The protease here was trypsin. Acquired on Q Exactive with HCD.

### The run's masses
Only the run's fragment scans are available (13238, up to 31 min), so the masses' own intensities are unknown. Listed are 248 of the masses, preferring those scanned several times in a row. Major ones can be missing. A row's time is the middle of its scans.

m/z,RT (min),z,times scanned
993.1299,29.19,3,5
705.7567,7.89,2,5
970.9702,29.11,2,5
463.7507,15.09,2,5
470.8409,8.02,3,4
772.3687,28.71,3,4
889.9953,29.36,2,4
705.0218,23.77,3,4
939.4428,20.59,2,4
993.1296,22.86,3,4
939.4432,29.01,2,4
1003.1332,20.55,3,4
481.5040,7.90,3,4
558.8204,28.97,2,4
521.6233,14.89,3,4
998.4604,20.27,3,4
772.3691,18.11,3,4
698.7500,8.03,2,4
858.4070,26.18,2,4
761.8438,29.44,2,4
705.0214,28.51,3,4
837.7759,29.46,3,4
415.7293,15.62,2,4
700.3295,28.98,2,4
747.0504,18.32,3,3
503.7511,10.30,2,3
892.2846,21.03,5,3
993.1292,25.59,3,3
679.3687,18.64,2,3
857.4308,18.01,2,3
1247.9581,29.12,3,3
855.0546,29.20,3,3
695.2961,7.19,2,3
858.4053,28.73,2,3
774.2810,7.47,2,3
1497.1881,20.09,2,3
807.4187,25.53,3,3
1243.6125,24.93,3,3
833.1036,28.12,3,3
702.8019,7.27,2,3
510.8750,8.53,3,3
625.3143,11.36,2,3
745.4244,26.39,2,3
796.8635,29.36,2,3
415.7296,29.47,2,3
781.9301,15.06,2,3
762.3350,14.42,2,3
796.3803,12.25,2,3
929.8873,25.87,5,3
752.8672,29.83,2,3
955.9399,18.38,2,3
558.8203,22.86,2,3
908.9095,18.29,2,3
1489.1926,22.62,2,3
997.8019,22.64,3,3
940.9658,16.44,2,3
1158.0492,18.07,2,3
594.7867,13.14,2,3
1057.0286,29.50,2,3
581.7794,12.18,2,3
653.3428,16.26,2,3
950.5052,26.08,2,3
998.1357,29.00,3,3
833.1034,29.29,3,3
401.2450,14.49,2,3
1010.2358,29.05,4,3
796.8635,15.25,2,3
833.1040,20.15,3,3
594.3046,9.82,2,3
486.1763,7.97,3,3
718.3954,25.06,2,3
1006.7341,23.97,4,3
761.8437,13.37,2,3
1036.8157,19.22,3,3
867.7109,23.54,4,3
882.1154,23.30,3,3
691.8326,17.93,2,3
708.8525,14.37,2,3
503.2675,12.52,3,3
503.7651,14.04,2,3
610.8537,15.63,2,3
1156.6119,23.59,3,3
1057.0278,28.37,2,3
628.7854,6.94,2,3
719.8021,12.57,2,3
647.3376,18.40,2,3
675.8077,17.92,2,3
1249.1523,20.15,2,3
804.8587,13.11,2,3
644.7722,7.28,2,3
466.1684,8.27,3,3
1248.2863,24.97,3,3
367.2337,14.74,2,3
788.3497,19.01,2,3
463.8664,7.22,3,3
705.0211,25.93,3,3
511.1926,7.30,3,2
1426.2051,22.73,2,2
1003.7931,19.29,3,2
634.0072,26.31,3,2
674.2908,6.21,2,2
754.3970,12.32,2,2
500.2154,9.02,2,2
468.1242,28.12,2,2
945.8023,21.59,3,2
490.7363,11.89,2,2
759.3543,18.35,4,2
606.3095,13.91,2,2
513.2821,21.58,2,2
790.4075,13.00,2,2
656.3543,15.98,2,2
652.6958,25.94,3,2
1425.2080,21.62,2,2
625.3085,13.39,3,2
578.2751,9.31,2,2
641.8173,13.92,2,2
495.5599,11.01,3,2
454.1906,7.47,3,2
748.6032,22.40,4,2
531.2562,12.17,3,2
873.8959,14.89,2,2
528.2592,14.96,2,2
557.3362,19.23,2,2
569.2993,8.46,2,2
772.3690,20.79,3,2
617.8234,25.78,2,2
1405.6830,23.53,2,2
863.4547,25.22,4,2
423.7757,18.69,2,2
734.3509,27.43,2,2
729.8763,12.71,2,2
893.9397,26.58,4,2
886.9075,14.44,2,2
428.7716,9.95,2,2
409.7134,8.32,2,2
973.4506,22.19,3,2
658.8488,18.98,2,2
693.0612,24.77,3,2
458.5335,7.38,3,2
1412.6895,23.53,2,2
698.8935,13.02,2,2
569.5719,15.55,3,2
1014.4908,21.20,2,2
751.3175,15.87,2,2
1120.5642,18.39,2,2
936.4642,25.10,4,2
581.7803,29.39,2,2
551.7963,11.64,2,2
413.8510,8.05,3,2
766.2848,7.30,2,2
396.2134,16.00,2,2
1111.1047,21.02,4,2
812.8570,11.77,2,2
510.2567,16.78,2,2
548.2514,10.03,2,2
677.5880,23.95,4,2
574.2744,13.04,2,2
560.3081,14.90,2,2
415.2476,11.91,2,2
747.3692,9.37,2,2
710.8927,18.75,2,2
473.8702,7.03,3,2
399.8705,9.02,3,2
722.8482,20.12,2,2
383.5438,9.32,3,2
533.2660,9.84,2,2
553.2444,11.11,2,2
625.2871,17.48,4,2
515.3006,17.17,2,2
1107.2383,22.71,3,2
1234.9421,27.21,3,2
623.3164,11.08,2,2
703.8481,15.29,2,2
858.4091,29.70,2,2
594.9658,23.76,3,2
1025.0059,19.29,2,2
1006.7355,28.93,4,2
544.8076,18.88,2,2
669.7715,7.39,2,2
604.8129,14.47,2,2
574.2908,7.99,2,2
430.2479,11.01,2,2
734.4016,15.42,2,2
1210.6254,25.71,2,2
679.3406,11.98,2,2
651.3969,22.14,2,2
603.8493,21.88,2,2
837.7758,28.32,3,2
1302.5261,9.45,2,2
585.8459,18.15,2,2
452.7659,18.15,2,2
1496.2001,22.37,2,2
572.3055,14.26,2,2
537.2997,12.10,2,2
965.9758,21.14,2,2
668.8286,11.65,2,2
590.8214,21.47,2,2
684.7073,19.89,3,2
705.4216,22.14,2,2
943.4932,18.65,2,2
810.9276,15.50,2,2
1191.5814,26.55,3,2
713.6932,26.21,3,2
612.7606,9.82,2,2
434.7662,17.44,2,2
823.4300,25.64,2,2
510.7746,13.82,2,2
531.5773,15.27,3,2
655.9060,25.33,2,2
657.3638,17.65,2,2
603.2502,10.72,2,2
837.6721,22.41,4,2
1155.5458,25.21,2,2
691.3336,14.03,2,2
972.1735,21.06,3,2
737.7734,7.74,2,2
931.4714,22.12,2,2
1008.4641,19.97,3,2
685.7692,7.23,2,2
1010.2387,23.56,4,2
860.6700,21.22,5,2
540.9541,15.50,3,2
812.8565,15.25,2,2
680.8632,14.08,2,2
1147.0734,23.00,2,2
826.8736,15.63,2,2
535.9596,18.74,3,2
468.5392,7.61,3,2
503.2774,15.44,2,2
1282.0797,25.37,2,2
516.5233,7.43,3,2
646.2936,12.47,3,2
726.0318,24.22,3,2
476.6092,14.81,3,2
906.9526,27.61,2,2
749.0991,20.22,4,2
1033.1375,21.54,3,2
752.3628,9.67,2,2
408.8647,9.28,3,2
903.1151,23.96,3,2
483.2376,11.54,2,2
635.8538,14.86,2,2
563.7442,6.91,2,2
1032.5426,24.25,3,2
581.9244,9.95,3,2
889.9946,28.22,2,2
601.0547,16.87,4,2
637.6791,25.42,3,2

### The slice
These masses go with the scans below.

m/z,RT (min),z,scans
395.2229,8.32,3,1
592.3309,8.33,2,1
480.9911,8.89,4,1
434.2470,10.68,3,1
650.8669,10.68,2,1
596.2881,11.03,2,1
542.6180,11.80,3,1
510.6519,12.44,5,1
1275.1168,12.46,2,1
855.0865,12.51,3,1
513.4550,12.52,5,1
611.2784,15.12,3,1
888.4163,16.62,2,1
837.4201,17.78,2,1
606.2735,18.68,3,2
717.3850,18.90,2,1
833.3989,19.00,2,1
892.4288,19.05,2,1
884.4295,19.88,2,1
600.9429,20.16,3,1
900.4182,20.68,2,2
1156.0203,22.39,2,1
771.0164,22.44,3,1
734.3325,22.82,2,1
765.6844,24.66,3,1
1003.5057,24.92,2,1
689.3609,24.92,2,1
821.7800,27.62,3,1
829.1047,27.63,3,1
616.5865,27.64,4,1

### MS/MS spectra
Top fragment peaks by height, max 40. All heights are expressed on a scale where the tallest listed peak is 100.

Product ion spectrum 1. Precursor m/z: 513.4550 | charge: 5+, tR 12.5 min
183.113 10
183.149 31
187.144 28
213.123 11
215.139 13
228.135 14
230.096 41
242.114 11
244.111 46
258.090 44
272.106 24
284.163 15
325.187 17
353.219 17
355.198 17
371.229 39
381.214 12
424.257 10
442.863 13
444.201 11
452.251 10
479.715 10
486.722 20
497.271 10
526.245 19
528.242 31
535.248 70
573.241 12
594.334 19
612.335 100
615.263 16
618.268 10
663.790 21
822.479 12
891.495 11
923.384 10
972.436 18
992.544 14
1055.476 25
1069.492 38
Potential peptides:
* KLEPSGPISTINPC(cam)PPC(pam)KEC(cam)HK (40%)
Annotated peaks:
- b6, 612.335
- y8 2+, 535.248
- internal PC(pam)-CO, 244.111
- internal PC(cam), 258.090
- internal PC(cam)-CO, 230.096
- b3, 371.229
- y8, 1069.492
- internal TI-CO, 187.144
- internal PC(pam), 272.106
- y10 2+, 663.790
- y7 2+, 486.722
- y8-H2O 2+, 526.245
- y7, 972.436
- internal INP, 325.187
- b7 2+, 355.198
- b3-H2O, 353.219
- y9 2+, 615.263
- b10-H2O, 992.544
- internal IN, 228.135
- internal TI, 215.139
- y10 3+, 442.863
- b8, 822.479
- y4, 573.241
- y3, 444.201
- b9-H2O, 891.495
- internal PSG, 242.114
- internal PSGPI, 452.251
- b10-NH3 2+, 497.271

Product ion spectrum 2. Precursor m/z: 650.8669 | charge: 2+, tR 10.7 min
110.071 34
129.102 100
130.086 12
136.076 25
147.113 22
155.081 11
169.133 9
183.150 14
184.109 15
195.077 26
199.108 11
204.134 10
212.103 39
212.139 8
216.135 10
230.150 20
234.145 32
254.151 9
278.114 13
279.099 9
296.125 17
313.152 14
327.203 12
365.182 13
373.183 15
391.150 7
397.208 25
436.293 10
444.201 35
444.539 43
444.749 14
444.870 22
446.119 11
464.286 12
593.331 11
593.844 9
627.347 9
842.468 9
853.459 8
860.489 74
Potential peptides:
* NPTKPIGPVYSK (99%)
Annotated peaks:
- y1-H2O, 129.102
- y8, 860.489
- b2, 212.103
- y2, 234.145
- b2-NH3, 195.077
- y3, 397.208
- imm(Y), 136.076
- y1, 147.113
- internal TK, 230.150
- b3-NH3, 296.125
- a2, 184.109
- b3, 313.152
- y1-NH3, 130.086
- internal PTK, 327.203
- internal PIGPV, 464.286
- y5, 593.331
- internal PT, 199.108
- internal GP, 155.081
- y2-H2O, 216.135
- internal PIGPVY, 627.347
- internal GPV, 254.151
- y11 2+, 593.844
- internal TK-H2O, 212.139

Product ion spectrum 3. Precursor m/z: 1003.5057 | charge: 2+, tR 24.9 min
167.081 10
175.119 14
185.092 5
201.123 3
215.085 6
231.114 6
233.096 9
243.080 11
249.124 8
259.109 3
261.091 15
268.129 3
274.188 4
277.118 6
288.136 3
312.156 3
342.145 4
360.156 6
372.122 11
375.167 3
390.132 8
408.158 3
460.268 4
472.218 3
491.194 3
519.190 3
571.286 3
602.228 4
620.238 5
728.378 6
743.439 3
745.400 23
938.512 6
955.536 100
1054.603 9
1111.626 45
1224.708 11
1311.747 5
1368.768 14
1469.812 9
Potential peptides:
* EMEFTGSIGVPLPSTWVR (99%)
Annotated peaks:
- y8, 955.536
- y10, 1111.626
- y6, 745.400
- b2, 261.091
- y13, 1368.768
- y1, 175.119
- b3-H2O, 372.122
- y11, 1224.708
- b2-H2O, 243.080
- internal PS-H2O, 167.081
- y9, 1054.603
- a2, 233.096
- y14, 1469.812
- internal FT, 249.124
- b3, 390.132
- internal EF, 277.118
- internal FT-H2O, 231.114
- y6-NH3, 728.378
- y8-NH3, 938.512
- internal PS, 185.092
- y12, 1311.747
- b5-H2O, 620.238
- y3, 460.268
- y2, 274.188
- b4-H2O, 519.190
- internal PSTW, 472.218
- internal EF-H2O, 259.109
- internal STW, 375.167
- internal MEF, 408.158
- internal SI, 201.123
- internal TW, 288.136
- internal PSTWV, 571.286

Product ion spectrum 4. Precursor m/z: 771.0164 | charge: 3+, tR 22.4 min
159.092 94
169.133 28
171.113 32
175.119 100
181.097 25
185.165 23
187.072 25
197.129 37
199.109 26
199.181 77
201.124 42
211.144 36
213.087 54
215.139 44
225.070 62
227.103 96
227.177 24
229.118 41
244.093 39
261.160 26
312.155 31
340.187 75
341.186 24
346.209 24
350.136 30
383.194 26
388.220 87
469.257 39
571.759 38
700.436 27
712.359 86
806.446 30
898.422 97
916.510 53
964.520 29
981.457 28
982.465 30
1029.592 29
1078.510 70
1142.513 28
Potential peptides:
* LDGSPELVNEDPM(ox)GEGWFFR (90%)
Annotated peaks:
- y1, 175.119
- y7, 898.422
- imm(W), 159.092
- b7, 712.359
- internal PEL, 340.187
- y9-CH4SO, 1078.510
- a2, 201.124
- b2, 229.118
- y3, 469.257
- internal GEG, 244.093
- y9 2+, 571.759
- y8-CH4SO iso1, 982.465
- y9, 1142.513
- y8-CH4SO, 981.457

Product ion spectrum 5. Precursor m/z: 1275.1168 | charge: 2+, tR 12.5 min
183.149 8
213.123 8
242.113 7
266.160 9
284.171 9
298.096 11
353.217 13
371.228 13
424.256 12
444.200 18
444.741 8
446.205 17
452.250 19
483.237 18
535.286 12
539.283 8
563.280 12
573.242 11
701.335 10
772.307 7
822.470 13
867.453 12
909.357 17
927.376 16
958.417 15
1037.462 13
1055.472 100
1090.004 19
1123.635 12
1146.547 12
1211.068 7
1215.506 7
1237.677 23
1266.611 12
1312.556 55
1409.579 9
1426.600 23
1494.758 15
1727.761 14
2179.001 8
Potential peptides:
* KLEPSGPISTINPC(cam)PPC(cam)KEC(cam)HK (99%)
Annotated peaks:
- y8, 1055.472
- y10, 1312.556
- b12, 1237.677
- y11, 1426.600
- y19 2+, 1090.004
- internal PSGPI, 452.250
- y3, 444.200
- internal PPC(cam)K, 483.237
- y7, 958.417
- b14, 1494.758
- y14, 1727.761
- y8-H2O, 1037.462
- b3-H2O, 353.217
- b8, 822.470
- b3, 371.228
- prec-NH3 2+, 1266.611
- b11, 1123.635
- y4, 573.242
- internal C(cam)H, 298.096
- y5, 701.335
- y2, 284.171
- y2-H2O, 266.160
- y11-NH3, 1409.579
- y19, 2179.001
- internal PSGPIS, 539.283
- y21 2+, 1211.068
- y9, 1215.506
- internal PSG, 242.113
- internal PPC(cam)KEC(cam), 772.307

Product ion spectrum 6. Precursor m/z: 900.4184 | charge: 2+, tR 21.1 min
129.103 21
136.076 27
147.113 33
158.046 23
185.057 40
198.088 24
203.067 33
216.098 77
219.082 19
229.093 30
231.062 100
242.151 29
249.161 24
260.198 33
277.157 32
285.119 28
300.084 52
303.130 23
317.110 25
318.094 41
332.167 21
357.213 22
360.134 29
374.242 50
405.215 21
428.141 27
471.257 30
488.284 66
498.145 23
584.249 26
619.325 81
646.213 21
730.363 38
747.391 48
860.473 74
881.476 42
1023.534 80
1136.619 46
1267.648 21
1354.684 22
Potential peptides:
* DDSQSMLYLQMNNLK (99%)
Annotated peaks:
- b2, 231.062
- y5, 619.325
- y8, 1023.534
- internal SQ, 216.098
- y7, 860.473
- y4, 488.284
- b3-H2O, 300.084
- y3, 374.242
- y6, 747.391
- y9, 1136.619
- b3, 318.094
- y6-NH3, 730.363
- a2, 203.067
- y2, 260.198
- y1, 147.113
- internal LY, 277.157
- internal NN, 229.093
- y4-NH3, 471.257
- internal LQ, 242.151
- internal MNN, 360.134
- internal SQS-H2O, 285.119
- imm(Y), 136.076
- b4-H2O, 428.141
- internal SQ-H2O, 198.088
- internal LY-CO, 249.161
- internal SQS, 303.130
- y11, 1354.684
- y3-NH3, 357.213
- y1-H2O, 129.103
- y10, 1267.648
- internal SML, 332.167
- internal YLQ, 405.215
- b6-H2O, 646.213
- internal SM, 219.082

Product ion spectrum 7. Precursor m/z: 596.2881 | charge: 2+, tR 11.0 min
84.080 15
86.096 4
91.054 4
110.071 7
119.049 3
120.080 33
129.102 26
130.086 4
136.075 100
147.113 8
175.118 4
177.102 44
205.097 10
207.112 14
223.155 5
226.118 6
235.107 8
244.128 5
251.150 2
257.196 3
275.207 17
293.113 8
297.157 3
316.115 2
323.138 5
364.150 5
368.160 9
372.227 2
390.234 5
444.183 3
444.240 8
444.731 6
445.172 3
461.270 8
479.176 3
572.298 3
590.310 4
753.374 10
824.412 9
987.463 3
Potential peptides:
* GFYAYEADKK (99%)
Annotated peaks:
- imm(Y), 136.075
- a2, 177.102
- imm(F), 120.080
- y1-H2O, 129.102
- y2, 275.207
- imm(K-NH3), 84.080
- internal YA-CO, 207.112
- y6, 753.374
- b2, 205.097
- b3, 368.160
- y7, 824.412
- internal YA, 235.107
- internal YE, 293.113
- y4, 461.270
- y1, 147.113
- y4-NH3, 444.240
- y3, 390.234
- internal DK, 244.128
- internal AYE, 364.150
- y5, 590.310
- y1-NH3, 130.086
- y5-H2O, 572.298
- internal YEAD, 479.176
- y2-H2O, 257.196
- y3-H2O, 372.227
- internal EAD, 316.115

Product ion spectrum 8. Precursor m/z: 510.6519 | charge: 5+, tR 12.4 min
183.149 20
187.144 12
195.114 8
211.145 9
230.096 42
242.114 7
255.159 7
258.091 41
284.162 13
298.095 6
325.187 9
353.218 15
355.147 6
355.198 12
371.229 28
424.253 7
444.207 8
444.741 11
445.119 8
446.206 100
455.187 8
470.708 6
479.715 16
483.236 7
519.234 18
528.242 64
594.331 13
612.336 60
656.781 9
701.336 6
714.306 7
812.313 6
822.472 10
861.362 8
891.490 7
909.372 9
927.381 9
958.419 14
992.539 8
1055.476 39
Same neutral mass as scan 5, in a different charge state and at about the same time. Shared peaks include that scan's b3, b8, y3, y5, y7 and y8.
Potential peptides:
* KLEPSGPISTINPC(cam)PPC(cam)KEC(cam)HK (90%)
Annotated peaks:
- y8 2+, 528.242
- b6, 612.336
- internal PC(cam)-CO, 230.096
- internal PC(cam), 258.091
- y8, 1055.476
- b3, 371.229
- internal PI-CO, 183.149
- y8-H2O 2+, 519.234
- y7 2+, 479.715
- b3-H2O, 353.218
- y7, 958.419
- b6-H2O, 594.331
- b7 2+, 355.198
- b8, 822.472
- internal INP, 325.187
- internal PI, 211.145
- y10 2+, 656.781
- y3, 444.207
- b10-H2O, 992.539
- y6, 861.362
- internal PP, 195.114
- internal PPC(cam)K, 483.236
- internal PSG, 242.114
- b9-H2O, 891.490
- internal C(cam)H, 298.095
- y5, 701.336
- internal PC(cam)KEC(cam)H, 812.313
- y7-H2O 2+, 470.708

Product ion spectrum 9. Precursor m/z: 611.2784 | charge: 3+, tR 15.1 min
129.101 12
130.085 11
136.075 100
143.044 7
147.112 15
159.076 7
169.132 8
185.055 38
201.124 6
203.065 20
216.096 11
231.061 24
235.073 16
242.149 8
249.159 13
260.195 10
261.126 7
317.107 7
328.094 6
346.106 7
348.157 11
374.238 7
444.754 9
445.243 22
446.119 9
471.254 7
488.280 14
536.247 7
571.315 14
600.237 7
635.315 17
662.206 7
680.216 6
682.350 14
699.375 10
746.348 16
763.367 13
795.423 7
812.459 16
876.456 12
Relative to scan 6, this peptide measures about 31.99 Da heavier. Shared peaks include that scan's b2, y1, y2, y3 and y4.
Potential peptides:
* DDSQSM(ox)LYLQM(ox)NNLK (99%)
Annotated peaks:
- imm(Y), 136.075
- b2, 231.061
- a2, 203.065
- y5, 635.315
- internal SM(ox), 235.073
- y6-NH3, 746.348
- y7-CH4SO, 812.459
- y1, 147.112
- y4, 488.280
- y5-CH4SO, 571.315
- y6, 763.367
- y1-H2O, 129.101
- y7, 876.456
- y1-NH3, 130.085
- internal SQ, 216.096
- internal SM(ox)L, 348.157
- y6-CH4SO, 699.375
- y2, 260.195
- internal LQ, 242.149
- y3, 374.238
- b6-H2O, 662.206
- internal M(ox)L, 261.126
- y4-NH3, 471.254
- b6, 680.216

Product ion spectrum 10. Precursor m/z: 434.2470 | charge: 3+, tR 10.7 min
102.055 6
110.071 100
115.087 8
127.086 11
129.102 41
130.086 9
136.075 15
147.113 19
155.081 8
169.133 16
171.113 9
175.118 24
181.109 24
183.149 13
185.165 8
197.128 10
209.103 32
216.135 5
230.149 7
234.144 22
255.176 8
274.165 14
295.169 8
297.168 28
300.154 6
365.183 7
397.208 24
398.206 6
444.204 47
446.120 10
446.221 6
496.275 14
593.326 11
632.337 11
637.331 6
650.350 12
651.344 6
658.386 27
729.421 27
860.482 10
Same neutral mass as scan 2, at another charge and at about the same time. Recurring here: that scan's y1, y2, y3, y5 and y8.
Potential peptides:
* NPTKPIGPVYSK (99%)
Annotated peaks:
- y1-H2O, 129.102
- y5 2+, 297.168
- y3, 397.208
- y2, 234.144
- y1, 147.113
- imm(Y), 136.075
- y4, 496.275
- y6, 650.350
- y6-H2O, 632.337
- y5, 593.326
- y8, 860.482
- y1-NH3, 130.086
- y2-H2O, 216.135

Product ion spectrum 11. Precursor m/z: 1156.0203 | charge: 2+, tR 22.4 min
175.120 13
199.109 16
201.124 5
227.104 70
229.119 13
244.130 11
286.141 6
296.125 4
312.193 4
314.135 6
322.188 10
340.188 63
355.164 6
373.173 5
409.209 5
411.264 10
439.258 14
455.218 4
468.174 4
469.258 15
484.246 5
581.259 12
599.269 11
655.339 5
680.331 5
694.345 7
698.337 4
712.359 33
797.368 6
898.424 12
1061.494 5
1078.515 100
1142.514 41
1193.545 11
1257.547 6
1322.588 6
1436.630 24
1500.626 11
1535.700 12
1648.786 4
The same neutral mass as scan 4, at another charge and at about the same time. The peaks in common include that scan's b2, b7, y1, y3, y7 and y9.
Potential peptides:
* LDGSPELVNEDPM(ox)GEGWFFR (99%)
Annotated peaks:
- y9-CH4SO, 1078.515
- internal PEL, 340.188
- y9, 1142.514
- b7, 712.359
- y12-CH4SO, 1436.630
- y3, 469.258
- internal PELV, 439.258
- y1, 175.120
- b2, 229.119
- y7, 898.424
- y13-CH4SO, 1535.700
- b6-H2O, 581.259
- y10-CH4SO, 1193.545
- b6, 599.269
- y12, 1500.626
- y2, 322.188
- b7-H2O, 694.345
- b4-H2O, 355.164
- b3, 286.141
- internal SPE, 314.135
- y11-CH4SO, 1322.588
- y10, 1257.547
- b4, 373.173
- a2, 201.124
- y4, 655.339
- internal SPE-H2O, 296.125
- y14-CH4SO, 1648.786

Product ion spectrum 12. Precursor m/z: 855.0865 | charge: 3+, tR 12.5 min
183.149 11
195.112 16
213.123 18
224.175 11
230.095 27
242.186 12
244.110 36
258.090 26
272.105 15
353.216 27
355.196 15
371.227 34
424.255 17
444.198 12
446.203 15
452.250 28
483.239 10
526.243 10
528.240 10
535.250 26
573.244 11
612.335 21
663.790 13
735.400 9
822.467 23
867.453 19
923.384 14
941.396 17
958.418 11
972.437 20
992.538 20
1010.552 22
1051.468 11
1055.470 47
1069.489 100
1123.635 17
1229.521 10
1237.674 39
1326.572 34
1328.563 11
Compared with scan 8, this peptide measures about 14.01 Da heavier. The peaks in common include that scan's b3, b6, b7 2+, b8 and y3. Shifted by that mass, divided by the ion's charge: that scan's y7 to 972.437, y8 to 1069.489, y8 2+ to 535.250, y10 2+ to 663.790.
Potential peptides:
* KLEPSGPISTINPC(cam)PPC(pam)KEC(cam)HK (70%)
Annotated peaks:
- y8, 1069.489
- b12, 1237.674
- internal PC(pam)-CO, 244.110
- b3, 371.227
- y10, 1326.572
- internal PSGPI, 452.250
- internal PC(cam)-CO, 230.095
- b3-H2O, 353.216
- y8 2+, 535.250
- internal PC(cam), 258.090
- b8, 822.467
- b10, 1010.552
- b6, 612.335
- y7, 972.437
- b10-H2O, 992.538
- b11, 1123.635
- internal PP, 195.112
- internal PC(pam), 272.105
- b7 2+, 355.196
- y10 2+, 663.790
- b2, 242.186
- y3, 444.198
- y4, 573.244
- b2-H2O, 224.175
- y8-H2O, 1051.468
- y9, 1229.521
- y8-H2O 2+, 526.243

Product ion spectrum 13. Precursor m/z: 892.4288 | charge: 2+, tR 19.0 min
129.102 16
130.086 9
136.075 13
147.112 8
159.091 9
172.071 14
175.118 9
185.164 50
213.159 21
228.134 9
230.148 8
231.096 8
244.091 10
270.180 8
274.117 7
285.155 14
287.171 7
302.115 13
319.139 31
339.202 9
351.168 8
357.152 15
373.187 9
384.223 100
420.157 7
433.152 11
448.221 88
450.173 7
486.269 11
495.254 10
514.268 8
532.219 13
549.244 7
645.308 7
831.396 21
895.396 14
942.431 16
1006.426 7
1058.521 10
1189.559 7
Potential peptides:
* VIGNFMVQGGGFEPGM(ox)K (90%)
Annotated peaks:
- b4, 384.223
- y4, 448.221
- a2, 185.164
- internal GNF, 319.139
- y9-CH4SO, 831.396
- b2, 213.159
- y1-H2O, 129.102
- y9, 895.396
- internal GN, 172.071
- internal IGN, 285.155
- internal PGM(ox), 302.115
- y11-CH4SO, 1058.521
- internal VQ, 228.134
- y1-NH3, 130.086
- y1, 147.112
- b5-NH3, 514.268
- y3, 351.168
- b3, 270.180
- y2-CH4SO, 230.148
- y10-NH3, 1006.426
- y3-CH4SO, 287.171
- b6-NH3, 645.308
- y12-CH4SO, 1189.559

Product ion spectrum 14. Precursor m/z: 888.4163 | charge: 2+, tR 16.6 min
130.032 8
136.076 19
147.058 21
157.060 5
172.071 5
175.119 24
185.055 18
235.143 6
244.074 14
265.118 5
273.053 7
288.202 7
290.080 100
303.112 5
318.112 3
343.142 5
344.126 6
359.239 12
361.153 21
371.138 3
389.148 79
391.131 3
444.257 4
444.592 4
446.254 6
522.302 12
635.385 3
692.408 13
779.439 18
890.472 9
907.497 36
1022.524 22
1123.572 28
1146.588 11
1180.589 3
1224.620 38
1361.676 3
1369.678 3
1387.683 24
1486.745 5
Potential peptides: unidentified

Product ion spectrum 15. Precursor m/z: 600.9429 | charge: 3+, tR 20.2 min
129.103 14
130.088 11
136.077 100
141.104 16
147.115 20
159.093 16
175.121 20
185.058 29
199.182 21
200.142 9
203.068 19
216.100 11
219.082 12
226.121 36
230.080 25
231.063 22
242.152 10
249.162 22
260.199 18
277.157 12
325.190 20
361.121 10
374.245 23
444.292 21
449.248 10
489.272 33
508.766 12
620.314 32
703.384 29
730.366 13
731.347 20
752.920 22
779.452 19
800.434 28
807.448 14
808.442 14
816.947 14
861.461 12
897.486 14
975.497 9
Against scan 6, this peptide measures about 0.98 Da heavier. Shared peaks include scan 6's b2, y1, y2 and y3. Moved by the same mass: that scan's y4 to 489.272, y5 to 620.314, y7 to 861.461.
Potential peptides:
* DDSQSMLYLQMN(deam)NLK (80%)
* DDSQSMLYLQMNN(deam)LK (15%)
Localization is not certain.
Annotated peaks (best match):
- imm(Y), 136.077
- y4, 489.272
- y5, 620.314
- y3, 374.245
- b2, 231.063
- y1, 147.115
- y6-NH3, 731.347
- a2, 203.068
- y2, 260.199
- y1-H2O, 129.103
- y7, 861.461
- y1-NH3, 130.088
- internal MN(deam)N, 361.121

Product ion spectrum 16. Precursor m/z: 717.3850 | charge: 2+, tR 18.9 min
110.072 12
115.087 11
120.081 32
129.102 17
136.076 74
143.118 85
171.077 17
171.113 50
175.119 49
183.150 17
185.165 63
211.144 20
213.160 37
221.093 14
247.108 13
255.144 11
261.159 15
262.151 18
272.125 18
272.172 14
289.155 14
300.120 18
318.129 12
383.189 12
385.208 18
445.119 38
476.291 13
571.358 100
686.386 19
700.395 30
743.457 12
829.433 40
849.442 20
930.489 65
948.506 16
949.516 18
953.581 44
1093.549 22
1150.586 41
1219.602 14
Potential peptides:
* GILGYTEEPLVSR (99%)
Annotated peaks:
- y5, 571.358
- a2, 143.118
- imm(Y), 136.076
- y8, 930.489
- internal LV-CO, 185.165
- b2, 171.113
- y1, 175.119
- y10, 1150.586
- y7, 829.433
- internal LV, 213.160
- y6, 700.395
- y9, 1093.549
- internal PL, 211.144
- y2, 262.151
- internal PL-CO, 183.150
- internal GY, 221.093

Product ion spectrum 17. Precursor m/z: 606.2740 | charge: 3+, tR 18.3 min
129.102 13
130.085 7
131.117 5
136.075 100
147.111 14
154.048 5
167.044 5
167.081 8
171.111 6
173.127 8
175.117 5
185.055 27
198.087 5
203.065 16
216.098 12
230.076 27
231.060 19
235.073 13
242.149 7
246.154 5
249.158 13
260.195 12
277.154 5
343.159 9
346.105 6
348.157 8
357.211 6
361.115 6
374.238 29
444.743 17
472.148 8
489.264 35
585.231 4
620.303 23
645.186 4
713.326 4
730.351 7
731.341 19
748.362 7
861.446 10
Compared with scan 9, the neutral mass is about 15.01 Da lighter. Recurring here: that scan's b2, y1, y2 and y3. Shifted by that mass: that scan's y5 to 620.303, y6 to 748.362, y7 to 861.446.
Potential peptides:
* DDSQSM(ox)LYLQMN(deam)NLK (95%)
Annotated peaks:
- imm(Y), 136.075
- y4, 489.264
- y3, 374.238
- internal N(deam)N, 230.076
- y5, 620.303
- y6-NH3, 731.341
- b2, 231.060
- a2, 203.065
- y1, 147.111
- y1-H2O, 129.102
- internal SM(ox), 235.073
- internal LY-CO, 249.158
- y2, 260.195
- internal SQ, 216.098
- y7, 861.446
- internal N(deam)NL, 343.159
- internal SM(ox)L, 348.157
- internal LQ, 242.149
- y1-NH3, 130.085
- y6, 748.362
- internal MN(deam)N, 361.115
- y3-NH3, 357.211
- internal LY, 277.154
- internal SQ-H2O, 198.087

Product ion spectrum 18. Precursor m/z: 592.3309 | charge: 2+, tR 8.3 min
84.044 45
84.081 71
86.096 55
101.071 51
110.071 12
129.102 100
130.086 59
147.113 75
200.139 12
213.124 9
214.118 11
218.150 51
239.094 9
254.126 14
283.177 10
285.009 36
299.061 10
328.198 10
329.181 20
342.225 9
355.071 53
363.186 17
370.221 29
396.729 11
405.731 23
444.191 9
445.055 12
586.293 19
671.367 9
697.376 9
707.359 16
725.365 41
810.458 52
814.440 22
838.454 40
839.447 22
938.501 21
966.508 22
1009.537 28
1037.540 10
Potential peptides:
* VNRPGGGSLQAK (99%)
Annotated peaks:
- y1-H2O, 129.102
- y1, 147.113
- imm(K-NH3), 84.081
- y1-NH3, 130.086
- imm(L/I), 86.096
- a9, 810.458
- imm(Q), 101.071
- y2, 218.150
- imm(Q-NH3), 84.044
- b8, 725.365
- b9, 838.454
- b3, 370.221
- y9, 814.440
- b10, 966.508
- y3-NH3, 329.181
- b8 2+, 363.186
- b8-H2O, 707.359
- y2-H2O, 200.139
- b2, 214.118
- y3-H2O, 328.198
- b11, 1037.540
- a3, 342.225
- a8, 697.376

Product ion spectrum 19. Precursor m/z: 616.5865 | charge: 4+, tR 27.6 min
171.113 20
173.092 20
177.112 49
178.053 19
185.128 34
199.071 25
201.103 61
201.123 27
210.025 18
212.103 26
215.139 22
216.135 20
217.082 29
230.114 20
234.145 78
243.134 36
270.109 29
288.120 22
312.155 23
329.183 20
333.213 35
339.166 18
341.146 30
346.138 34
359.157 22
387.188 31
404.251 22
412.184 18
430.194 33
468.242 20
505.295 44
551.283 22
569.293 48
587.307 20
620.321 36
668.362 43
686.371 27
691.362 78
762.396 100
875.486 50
Potential peptides:
* LGSEVTVLEALDTFLLAADTAVSK (99%)
Annotated peaks:
- y8, 762.396
- y2, 234.145
- y7, 691.362
- y9, 875.486
- b6-H2O, 569.293
- y5, 505.295
- b7-H2O, 668.362
- y6, 620.321
- internal LE, 243.134
- y3, 333.213
- internal AL, 185.128
- b4, 387.188
- internal ADT-H2O, 270.109
- internal SE, 217.082
- internal VT, 201.123
- b7, 686.371
- internal SE-H2O, 199.071
- internal AADT, 359.157
- y4, 404.251
- internal ADT, 288.120
- internal LE-CO, 215.139
- y2-H2O, 216.135
- internal TA, 173.092
- b2, 171.113
- b6, 587.307
- b5-H2O, 468.242

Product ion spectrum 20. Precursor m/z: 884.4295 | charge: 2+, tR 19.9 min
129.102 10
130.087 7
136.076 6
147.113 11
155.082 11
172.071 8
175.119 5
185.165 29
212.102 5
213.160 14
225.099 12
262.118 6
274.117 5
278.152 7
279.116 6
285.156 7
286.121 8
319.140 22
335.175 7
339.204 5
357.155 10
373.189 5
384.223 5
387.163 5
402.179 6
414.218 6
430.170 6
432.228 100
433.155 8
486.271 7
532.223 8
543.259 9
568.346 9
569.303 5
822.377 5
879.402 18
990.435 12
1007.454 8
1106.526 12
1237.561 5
Compared with scan 13, the neutral mass is about 16.00 Da lighter. Recurring here: scan 13's b2, b4 and y1. Moved by the same mass: that scan's y3 to 335.175, y4 to 432.228, y9 to 879.402.
Potential peptides:
* VIGNFMVQGGGFEPGMK (99%)
Annotated peaks:
- y4, 432.228
- a2, 185.165
- internal GNF, 319.140
- y9, 879.402
- b2, 213.160
- y10-NH3, 990.435
- y11, 1106.526
- internal PG, 155.082
- y1, 147.113
- y1-H2O, 129.102
- y5-H2O, 543.259
- internal GN, 172.071
- y10, 1007.454
- internal PGM, 286.121
- internal IGN, 285.156
- y3, 335.175
- y2, 278.152
- y1-NH3, 130.087
- internal FM, 279.116
- y4-H2O, 414.218
- internal NF, 262.118
- y8, 822.377
- y12, 1237.561
- b4, 384.223

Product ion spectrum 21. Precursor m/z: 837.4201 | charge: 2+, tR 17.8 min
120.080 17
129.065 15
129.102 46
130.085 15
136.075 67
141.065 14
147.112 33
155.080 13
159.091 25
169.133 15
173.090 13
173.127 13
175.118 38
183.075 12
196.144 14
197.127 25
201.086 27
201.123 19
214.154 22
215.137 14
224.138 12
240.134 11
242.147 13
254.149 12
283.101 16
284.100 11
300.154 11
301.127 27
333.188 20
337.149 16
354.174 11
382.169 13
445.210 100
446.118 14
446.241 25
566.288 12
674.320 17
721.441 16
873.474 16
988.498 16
Potential peptides:
* EAVGTDIDVQALEASR (90%)
Annotated peaks:
- y1, 175.118
- b2, 201.086
- y3, 333.188
- y9, 988.498
- y8, 873.474
- a2, 173.090
- b2-H2O, 183.075
- b3, 300.154

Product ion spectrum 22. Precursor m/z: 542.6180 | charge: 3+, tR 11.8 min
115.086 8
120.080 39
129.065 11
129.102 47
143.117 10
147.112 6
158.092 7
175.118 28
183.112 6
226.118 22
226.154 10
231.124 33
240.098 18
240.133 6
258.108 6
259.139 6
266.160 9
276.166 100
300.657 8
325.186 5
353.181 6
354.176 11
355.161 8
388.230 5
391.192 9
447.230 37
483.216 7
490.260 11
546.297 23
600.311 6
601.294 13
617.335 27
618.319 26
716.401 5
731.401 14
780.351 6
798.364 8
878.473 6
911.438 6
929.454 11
Potential peptides:
* KHPQQEFLQVDTR (99%)
Annotated peaks:
- y2, 276.166
- imm(F), 120.080
- y1, 175.118
- y5, 618.319
- internal PQ, 226.118
- internal QE-H2O, 240.098
- y6, 731.401
- y5-NH3, 601.294
- y4, 490.260
- internal PQQ, 354.176
- b2, 266.160
- y3, 391.192
- y5-H2O 2+, 300.657
- internal PQQE, 483.216
- y1-NH3, 158.092
- y2-NH3, 259.139
- y7, 878.473
- y5-H2O, 600.311
- internal QE, 258.108

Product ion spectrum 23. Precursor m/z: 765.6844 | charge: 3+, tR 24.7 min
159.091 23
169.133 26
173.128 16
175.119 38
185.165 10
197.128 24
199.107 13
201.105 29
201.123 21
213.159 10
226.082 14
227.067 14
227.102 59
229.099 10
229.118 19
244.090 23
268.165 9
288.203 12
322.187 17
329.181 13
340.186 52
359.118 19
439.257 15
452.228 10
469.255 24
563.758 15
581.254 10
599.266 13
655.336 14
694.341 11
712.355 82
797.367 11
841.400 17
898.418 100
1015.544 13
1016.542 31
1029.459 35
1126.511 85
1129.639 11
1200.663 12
Against scan 11, the neutral mass is about 15.99 Da lighter. The peaks in common include that scan's b2, b6, b7, y1, y2, y3, y4 and y7. Shifted by that mass: that scan's y9 to 1126.511.
Potential peptides:
* LDGSPELVNEDPMGEGWFFR (99%)
Annotated peaks:
- y7, 898.418
- y9, 1126.511
- b7, 712.355
- internal PE, 227.102
- internal PEL, 340.186
- y1, 175.119
- y8, 1029.459
- internal PM-CO, 201.105
- y3, 469.255
- imm(W), 159.091
- a2, 201.123
- internal NED, 359.118
- b2, 229.118
- y2, 322.187
- y6, 841.400
- y9 2+, 563.758
- internal PELV, 439.257
- y4, 655.336
- b6, 599.266
- internal PE-CO, 199.107
- b7-H2O, 694.341
- internal LV-CO, 185.165
- internal LV, 213.159
- b6-H2O, 581.254
- y3-NH3, 452.228
- internal PM, 229.099

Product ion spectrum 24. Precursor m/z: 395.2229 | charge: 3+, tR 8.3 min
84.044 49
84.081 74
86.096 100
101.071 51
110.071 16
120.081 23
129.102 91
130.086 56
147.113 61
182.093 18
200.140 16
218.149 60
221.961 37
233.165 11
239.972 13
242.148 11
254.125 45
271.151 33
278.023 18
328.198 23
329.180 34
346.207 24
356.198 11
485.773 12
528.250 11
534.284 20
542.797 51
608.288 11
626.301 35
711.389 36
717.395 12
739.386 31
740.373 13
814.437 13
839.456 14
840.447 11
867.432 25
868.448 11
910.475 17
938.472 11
The same neutral mass as scan 18, in a different charge state and at about the same time. Shared peaks include that scan's y1, y2 and y9.
Potential peptides:
* VNRPGGGSLQAK (99%)
Annotated peaks:
- imm(L/I), 86.096
- y1-H2O, 129.102
- imm(K-NH3), 84.081
- y1, 147.113
- y2, 218.149
- y1-NH3, 130.086
- y11 2+, 542.797
- imm(Q), 101.071
- imm(Q-NH3), 84.044
- y3-NH3, 329.180
- y3, 346.207
- y3-H2O, 328.198
- y11-NH3 2+, 534.284
- y2-H2O, 200.140
- y9, 814.437
- y10 2+, 485.773
- y8, 717.395

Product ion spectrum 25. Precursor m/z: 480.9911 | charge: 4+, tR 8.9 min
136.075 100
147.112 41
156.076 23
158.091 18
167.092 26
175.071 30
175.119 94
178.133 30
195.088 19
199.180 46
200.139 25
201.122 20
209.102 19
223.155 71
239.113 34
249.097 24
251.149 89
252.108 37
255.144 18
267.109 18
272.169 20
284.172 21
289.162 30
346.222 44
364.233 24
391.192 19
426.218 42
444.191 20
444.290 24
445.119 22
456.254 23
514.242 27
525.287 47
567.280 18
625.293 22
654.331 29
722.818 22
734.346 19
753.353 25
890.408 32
Potential peptides:
* HLLITGGHGDEHEVHNR (99%)
Annotated peaks:
- y1, 175.119
- b2, 251.149
- a2, 223.155
- y4, 525.287
- b3-H2O, 346.222
- y3, 426.218
- internal GGH, 252.108
- y2, 289.162
- y5, 654.331
- b3, 364.233
- y13 2+, 722.818
- y1-NH3, 158.091

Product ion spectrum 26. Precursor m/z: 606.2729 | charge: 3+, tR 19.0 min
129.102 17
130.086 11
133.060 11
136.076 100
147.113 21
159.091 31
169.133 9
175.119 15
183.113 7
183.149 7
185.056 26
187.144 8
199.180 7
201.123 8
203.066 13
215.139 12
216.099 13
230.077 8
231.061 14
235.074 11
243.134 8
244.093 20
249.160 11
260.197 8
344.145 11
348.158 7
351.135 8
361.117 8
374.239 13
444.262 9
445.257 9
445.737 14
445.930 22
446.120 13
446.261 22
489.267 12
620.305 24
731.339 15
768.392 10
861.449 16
Same precursor as scan 17. Shared peaks include that scan's b2, y1, y2, y3, y4, y5 and y7.
Potential peptides:
* DDSQSM(ox)LYLQMN(deam)NLK (90%)
* DDSQSM(ox)LYLQMNN(deam)LK (5%)
Localization is not certain.
Annotated peaks (best match):
- imm(Y), 136.076
- y5, 620.305
- y1, 147.113
- y1-H2O, 129.102
- y7, 861.449
- y6-NH3, 731.339
- b2, 231.061
- y3, 374.239
- a2, 203.066
- internal SQ, 216.099
- y4, 489.267
- y1-NH3, 130.086
- internal SM(ox), 235.074
- internal MN(deam)N, 361.117
- internal N(deam)N, 230.077
- y2, 260.197
- internal SM(ox)L, 348.158

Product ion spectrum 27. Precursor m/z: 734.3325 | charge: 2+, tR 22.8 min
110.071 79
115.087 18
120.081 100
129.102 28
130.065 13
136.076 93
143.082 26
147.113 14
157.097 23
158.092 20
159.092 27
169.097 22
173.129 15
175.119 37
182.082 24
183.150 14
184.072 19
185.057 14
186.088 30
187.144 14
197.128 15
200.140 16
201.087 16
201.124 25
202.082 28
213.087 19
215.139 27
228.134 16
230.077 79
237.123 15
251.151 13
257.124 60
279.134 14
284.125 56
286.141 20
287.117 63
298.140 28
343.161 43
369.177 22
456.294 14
Potential peptides: none found

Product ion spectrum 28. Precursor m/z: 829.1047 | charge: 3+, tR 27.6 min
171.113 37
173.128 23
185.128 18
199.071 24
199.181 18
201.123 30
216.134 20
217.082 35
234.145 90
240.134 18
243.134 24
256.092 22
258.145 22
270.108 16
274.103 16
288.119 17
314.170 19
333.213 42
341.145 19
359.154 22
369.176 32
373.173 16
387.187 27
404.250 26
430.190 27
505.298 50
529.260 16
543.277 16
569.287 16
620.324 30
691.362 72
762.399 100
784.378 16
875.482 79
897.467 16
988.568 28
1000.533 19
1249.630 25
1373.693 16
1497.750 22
Relative to scan 19, the neutral mass is about 21.98 Da heavier. Shared peaks include scan 19's y2, y3, y4, y5, y6, y7, y8 and y9.
Potential peptides:
* LGSEVTVLEALDTFLLAADTAVSK with a sodium ion in place of a proton (+21.982 Da); the site is not settled (90%)
Annotated peaks:
- y8, 762.399
- y2, 234.145
- y9, 875.482
- y7, 691.362
- y5, 505.298
- y3, 333.213
- b2, 171.113
- internal SE, 217.082
- b4-H2O, 369.176
- internal VT, 201.123
- y6, 620.324
- y10, 988.568
- b4, 387.187
- y4, 404.250
- b12, 1249.630
- internal SE-H2O, 199.071
- internal LE, 243.134
- internal VT-CO, 173.128
- b14, 1497.750
- internal GSE-H2O, 256.092
- b3, 258.145
- internal AADT, 359.154
- y2-H2O, 216.134
- y19 2+, 1000.533
- internal LEA, 314.170
- b3-H2O, 240.134
- internal AL, 185.128
- internal ADT, 288.119
- internal ADT-H2O, 270.108
- internal GSEV, 373.173
- y13, 1373.693
- internal GSE, 274.103

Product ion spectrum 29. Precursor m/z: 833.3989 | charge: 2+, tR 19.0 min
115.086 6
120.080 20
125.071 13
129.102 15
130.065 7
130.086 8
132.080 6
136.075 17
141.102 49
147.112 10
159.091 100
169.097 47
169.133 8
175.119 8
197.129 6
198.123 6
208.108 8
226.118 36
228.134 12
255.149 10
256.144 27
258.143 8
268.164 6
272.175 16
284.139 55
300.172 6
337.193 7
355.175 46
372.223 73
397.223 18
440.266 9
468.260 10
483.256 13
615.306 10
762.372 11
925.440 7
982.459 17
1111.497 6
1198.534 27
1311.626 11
Potential peptides:
* APWLSEGYFNEPQK (99%)
Annotated peaks:
- imm(W), 159.091
- y3, 372.223
- internal PW, 284.139
- a2, 141.102
- b2, 169.097
- b3, 355.175
- internal PQ, 226.118
- internal PW-CO, 256.144
- y10, 1198.534
- imm(F), 120.080
- internal PWL, 397.223
- imm(Y), 136.075
- y8, 982.459
- internal WL-CO, 272.175
- y1-H2O, 129.102
- y4-H2O, 483.256
- y11, 1311.626
- y6, 762.372
- b4, 468.260
- y1, 147.112
- y5, 615.306
- a4, 440.266
- y2-NH3, 258.143
- y1-NH3, 130.086
- y7, 925.440
- internal PQ-CO, 198.123
- y9, 1111.497
- internal WL, 300.172

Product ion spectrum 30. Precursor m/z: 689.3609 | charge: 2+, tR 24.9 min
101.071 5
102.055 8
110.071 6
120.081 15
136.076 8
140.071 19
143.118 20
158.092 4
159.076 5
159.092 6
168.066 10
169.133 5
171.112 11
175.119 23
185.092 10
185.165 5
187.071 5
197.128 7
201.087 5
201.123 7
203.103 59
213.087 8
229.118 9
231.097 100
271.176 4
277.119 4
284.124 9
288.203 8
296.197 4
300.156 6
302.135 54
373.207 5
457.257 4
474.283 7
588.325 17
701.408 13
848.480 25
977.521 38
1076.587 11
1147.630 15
Potential peptides:
* TEAVEFLNWLR (99%)
Annotated peaks:
- b2, 231.097
- a2, 203.103
- b3, 302.135
- y7, 977.521
- y6, 848.480
- y1, 175.119
- internal AV-CO, 143.118
- y4, 588.325
- y9, 1147.630
- imm(F), 120.081
- y5, 701.408
- y8, 1076.587
- internal AV, 171.112
- b3-H2O, 284.124
- internal VE, 229.118
- imm(E), 102.055
- b2-H2O, 213.087
- y2, 288.203
- internal VE-CO, 201.123
- y3, 474.283
- imm(W), 159.092
- internal EAV, 300.156
- internal EA, 201.087
- internal EF, 277.119
- y3-NH3, 457.257
- y1-NH3, 158.092
- y2-NH3, 271.176

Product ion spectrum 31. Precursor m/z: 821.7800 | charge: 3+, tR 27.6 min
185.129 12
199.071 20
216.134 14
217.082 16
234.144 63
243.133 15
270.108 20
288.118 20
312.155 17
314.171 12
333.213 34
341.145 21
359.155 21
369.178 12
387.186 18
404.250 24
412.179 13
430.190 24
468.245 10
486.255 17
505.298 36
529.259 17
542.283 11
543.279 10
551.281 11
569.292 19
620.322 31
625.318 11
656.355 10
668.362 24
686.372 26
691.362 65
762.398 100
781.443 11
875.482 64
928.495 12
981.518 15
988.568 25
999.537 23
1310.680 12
The same neutral mass as scan 19, in a different charge state and at about the same time. Recurring here: scan 19's y2, y3, y4, y5, y6, y7, y8 and y9.
Potential peptides:
* LGSEVTVLEALDTFLLAADTAVSK (99%)
Annotated peaks:
- y8, 762.398
- y7, 691.362
- y9, 875.482
- y2, 234.144
- y5, 505.298
- y3, 333.213
- y6, 620.322
- b7, 686.372
- y10, 988.568
- y4, 404.250
- b7-H2O, 668.362
- b10, 999.537
- internal AADT, 359.155
- internal SE-H2O, 199.071
- internal ADT-H2O, 270.108
- internal ADT, 288.118
- b6-H2O, 569.292
- b4, 387.186
- b5, 486.255
- internal SE, 217.082
- b10-H2O, 981.518
- internal LE, 243.133
- y2-H2O, 216.134
- b4-H2O, 369.178
- internal LEA, 314.171
- internal AL, 185.129
- b9, 928.495
- b13-H2O, 1310.680
- b8-H2O, 781.443
- b5-H2O, 468.245

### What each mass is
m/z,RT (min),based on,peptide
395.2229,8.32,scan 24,VNRPGGGSLQAK
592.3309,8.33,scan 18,VNRPGGGSLQAK
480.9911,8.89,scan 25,HLLITGGHGDEHEVHNR
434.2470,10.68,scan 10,NPTKPIGPVYSK
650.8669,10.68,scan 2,NPTKPIGPVYSK
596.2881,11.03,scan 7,GFYAYEADKK
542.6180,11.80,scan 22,KHPQQEFLQVDTR
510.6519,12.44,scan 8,KLEPSGPISTINPC(cam)PPC(cam)KEC(cam)HK
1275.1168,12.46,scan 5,KLEPSGPISTINPC(cam)PPC(cam)KEC(cam)HK
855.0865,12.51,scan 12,KLEPSGPISTINPC(cam)PPC(pam)KEC(cam)HK (uncertain)
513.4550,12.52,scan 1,KLEPSGPISTINPC(cam)PPC(pam)KEC(cam)HK (only a guess)
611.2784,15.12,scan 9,DDSQSM(ox)LYLQM(ox)NNLK
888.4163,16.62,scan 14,not assigned
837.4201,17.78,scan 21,EAVGTDIDVQALEASR
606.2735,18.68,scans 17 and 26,DDSQSM(ox)LYLQMN(deam)NLK
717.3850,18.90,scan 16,GILGYTEEPLVSR
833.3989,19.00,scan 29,APWLSEGYFNEPQK
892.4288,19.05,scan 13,VIGNFMVQGGGFEPGM(ox)K
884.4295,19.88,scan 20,VIGNFMVQGGGFEPGMK
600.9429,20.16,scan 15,DDSQSMLYLQMN(deam)NLK (site uncertain)
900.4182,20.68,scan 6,DDSQSMLYLQMNNLK
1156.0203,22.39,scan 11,LDGSPELVNEDPM(ox)GEGWFFR
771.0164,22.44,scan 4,LDGSPELVNEDPM(ox)GEGWFFR
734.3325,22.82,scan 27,not assigned
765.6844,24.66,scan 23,LDGSPELVNEDPMGEGWFFR
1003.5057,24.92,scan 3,EMEFTGSIGVPLPSTWVR
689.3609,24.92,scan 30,TEAVEFLNWLR
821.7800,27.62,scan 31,LGSEVTVLEALDTFLLAADTAVSK
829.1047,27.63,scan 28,LGSEVTVLEALDTFLLAADTAVSK with a sodium ion in place of a proton (+21.982 Da) (unlocalised)
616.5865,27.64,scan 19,LGSEVTVLEALDTFLLAADTAVSK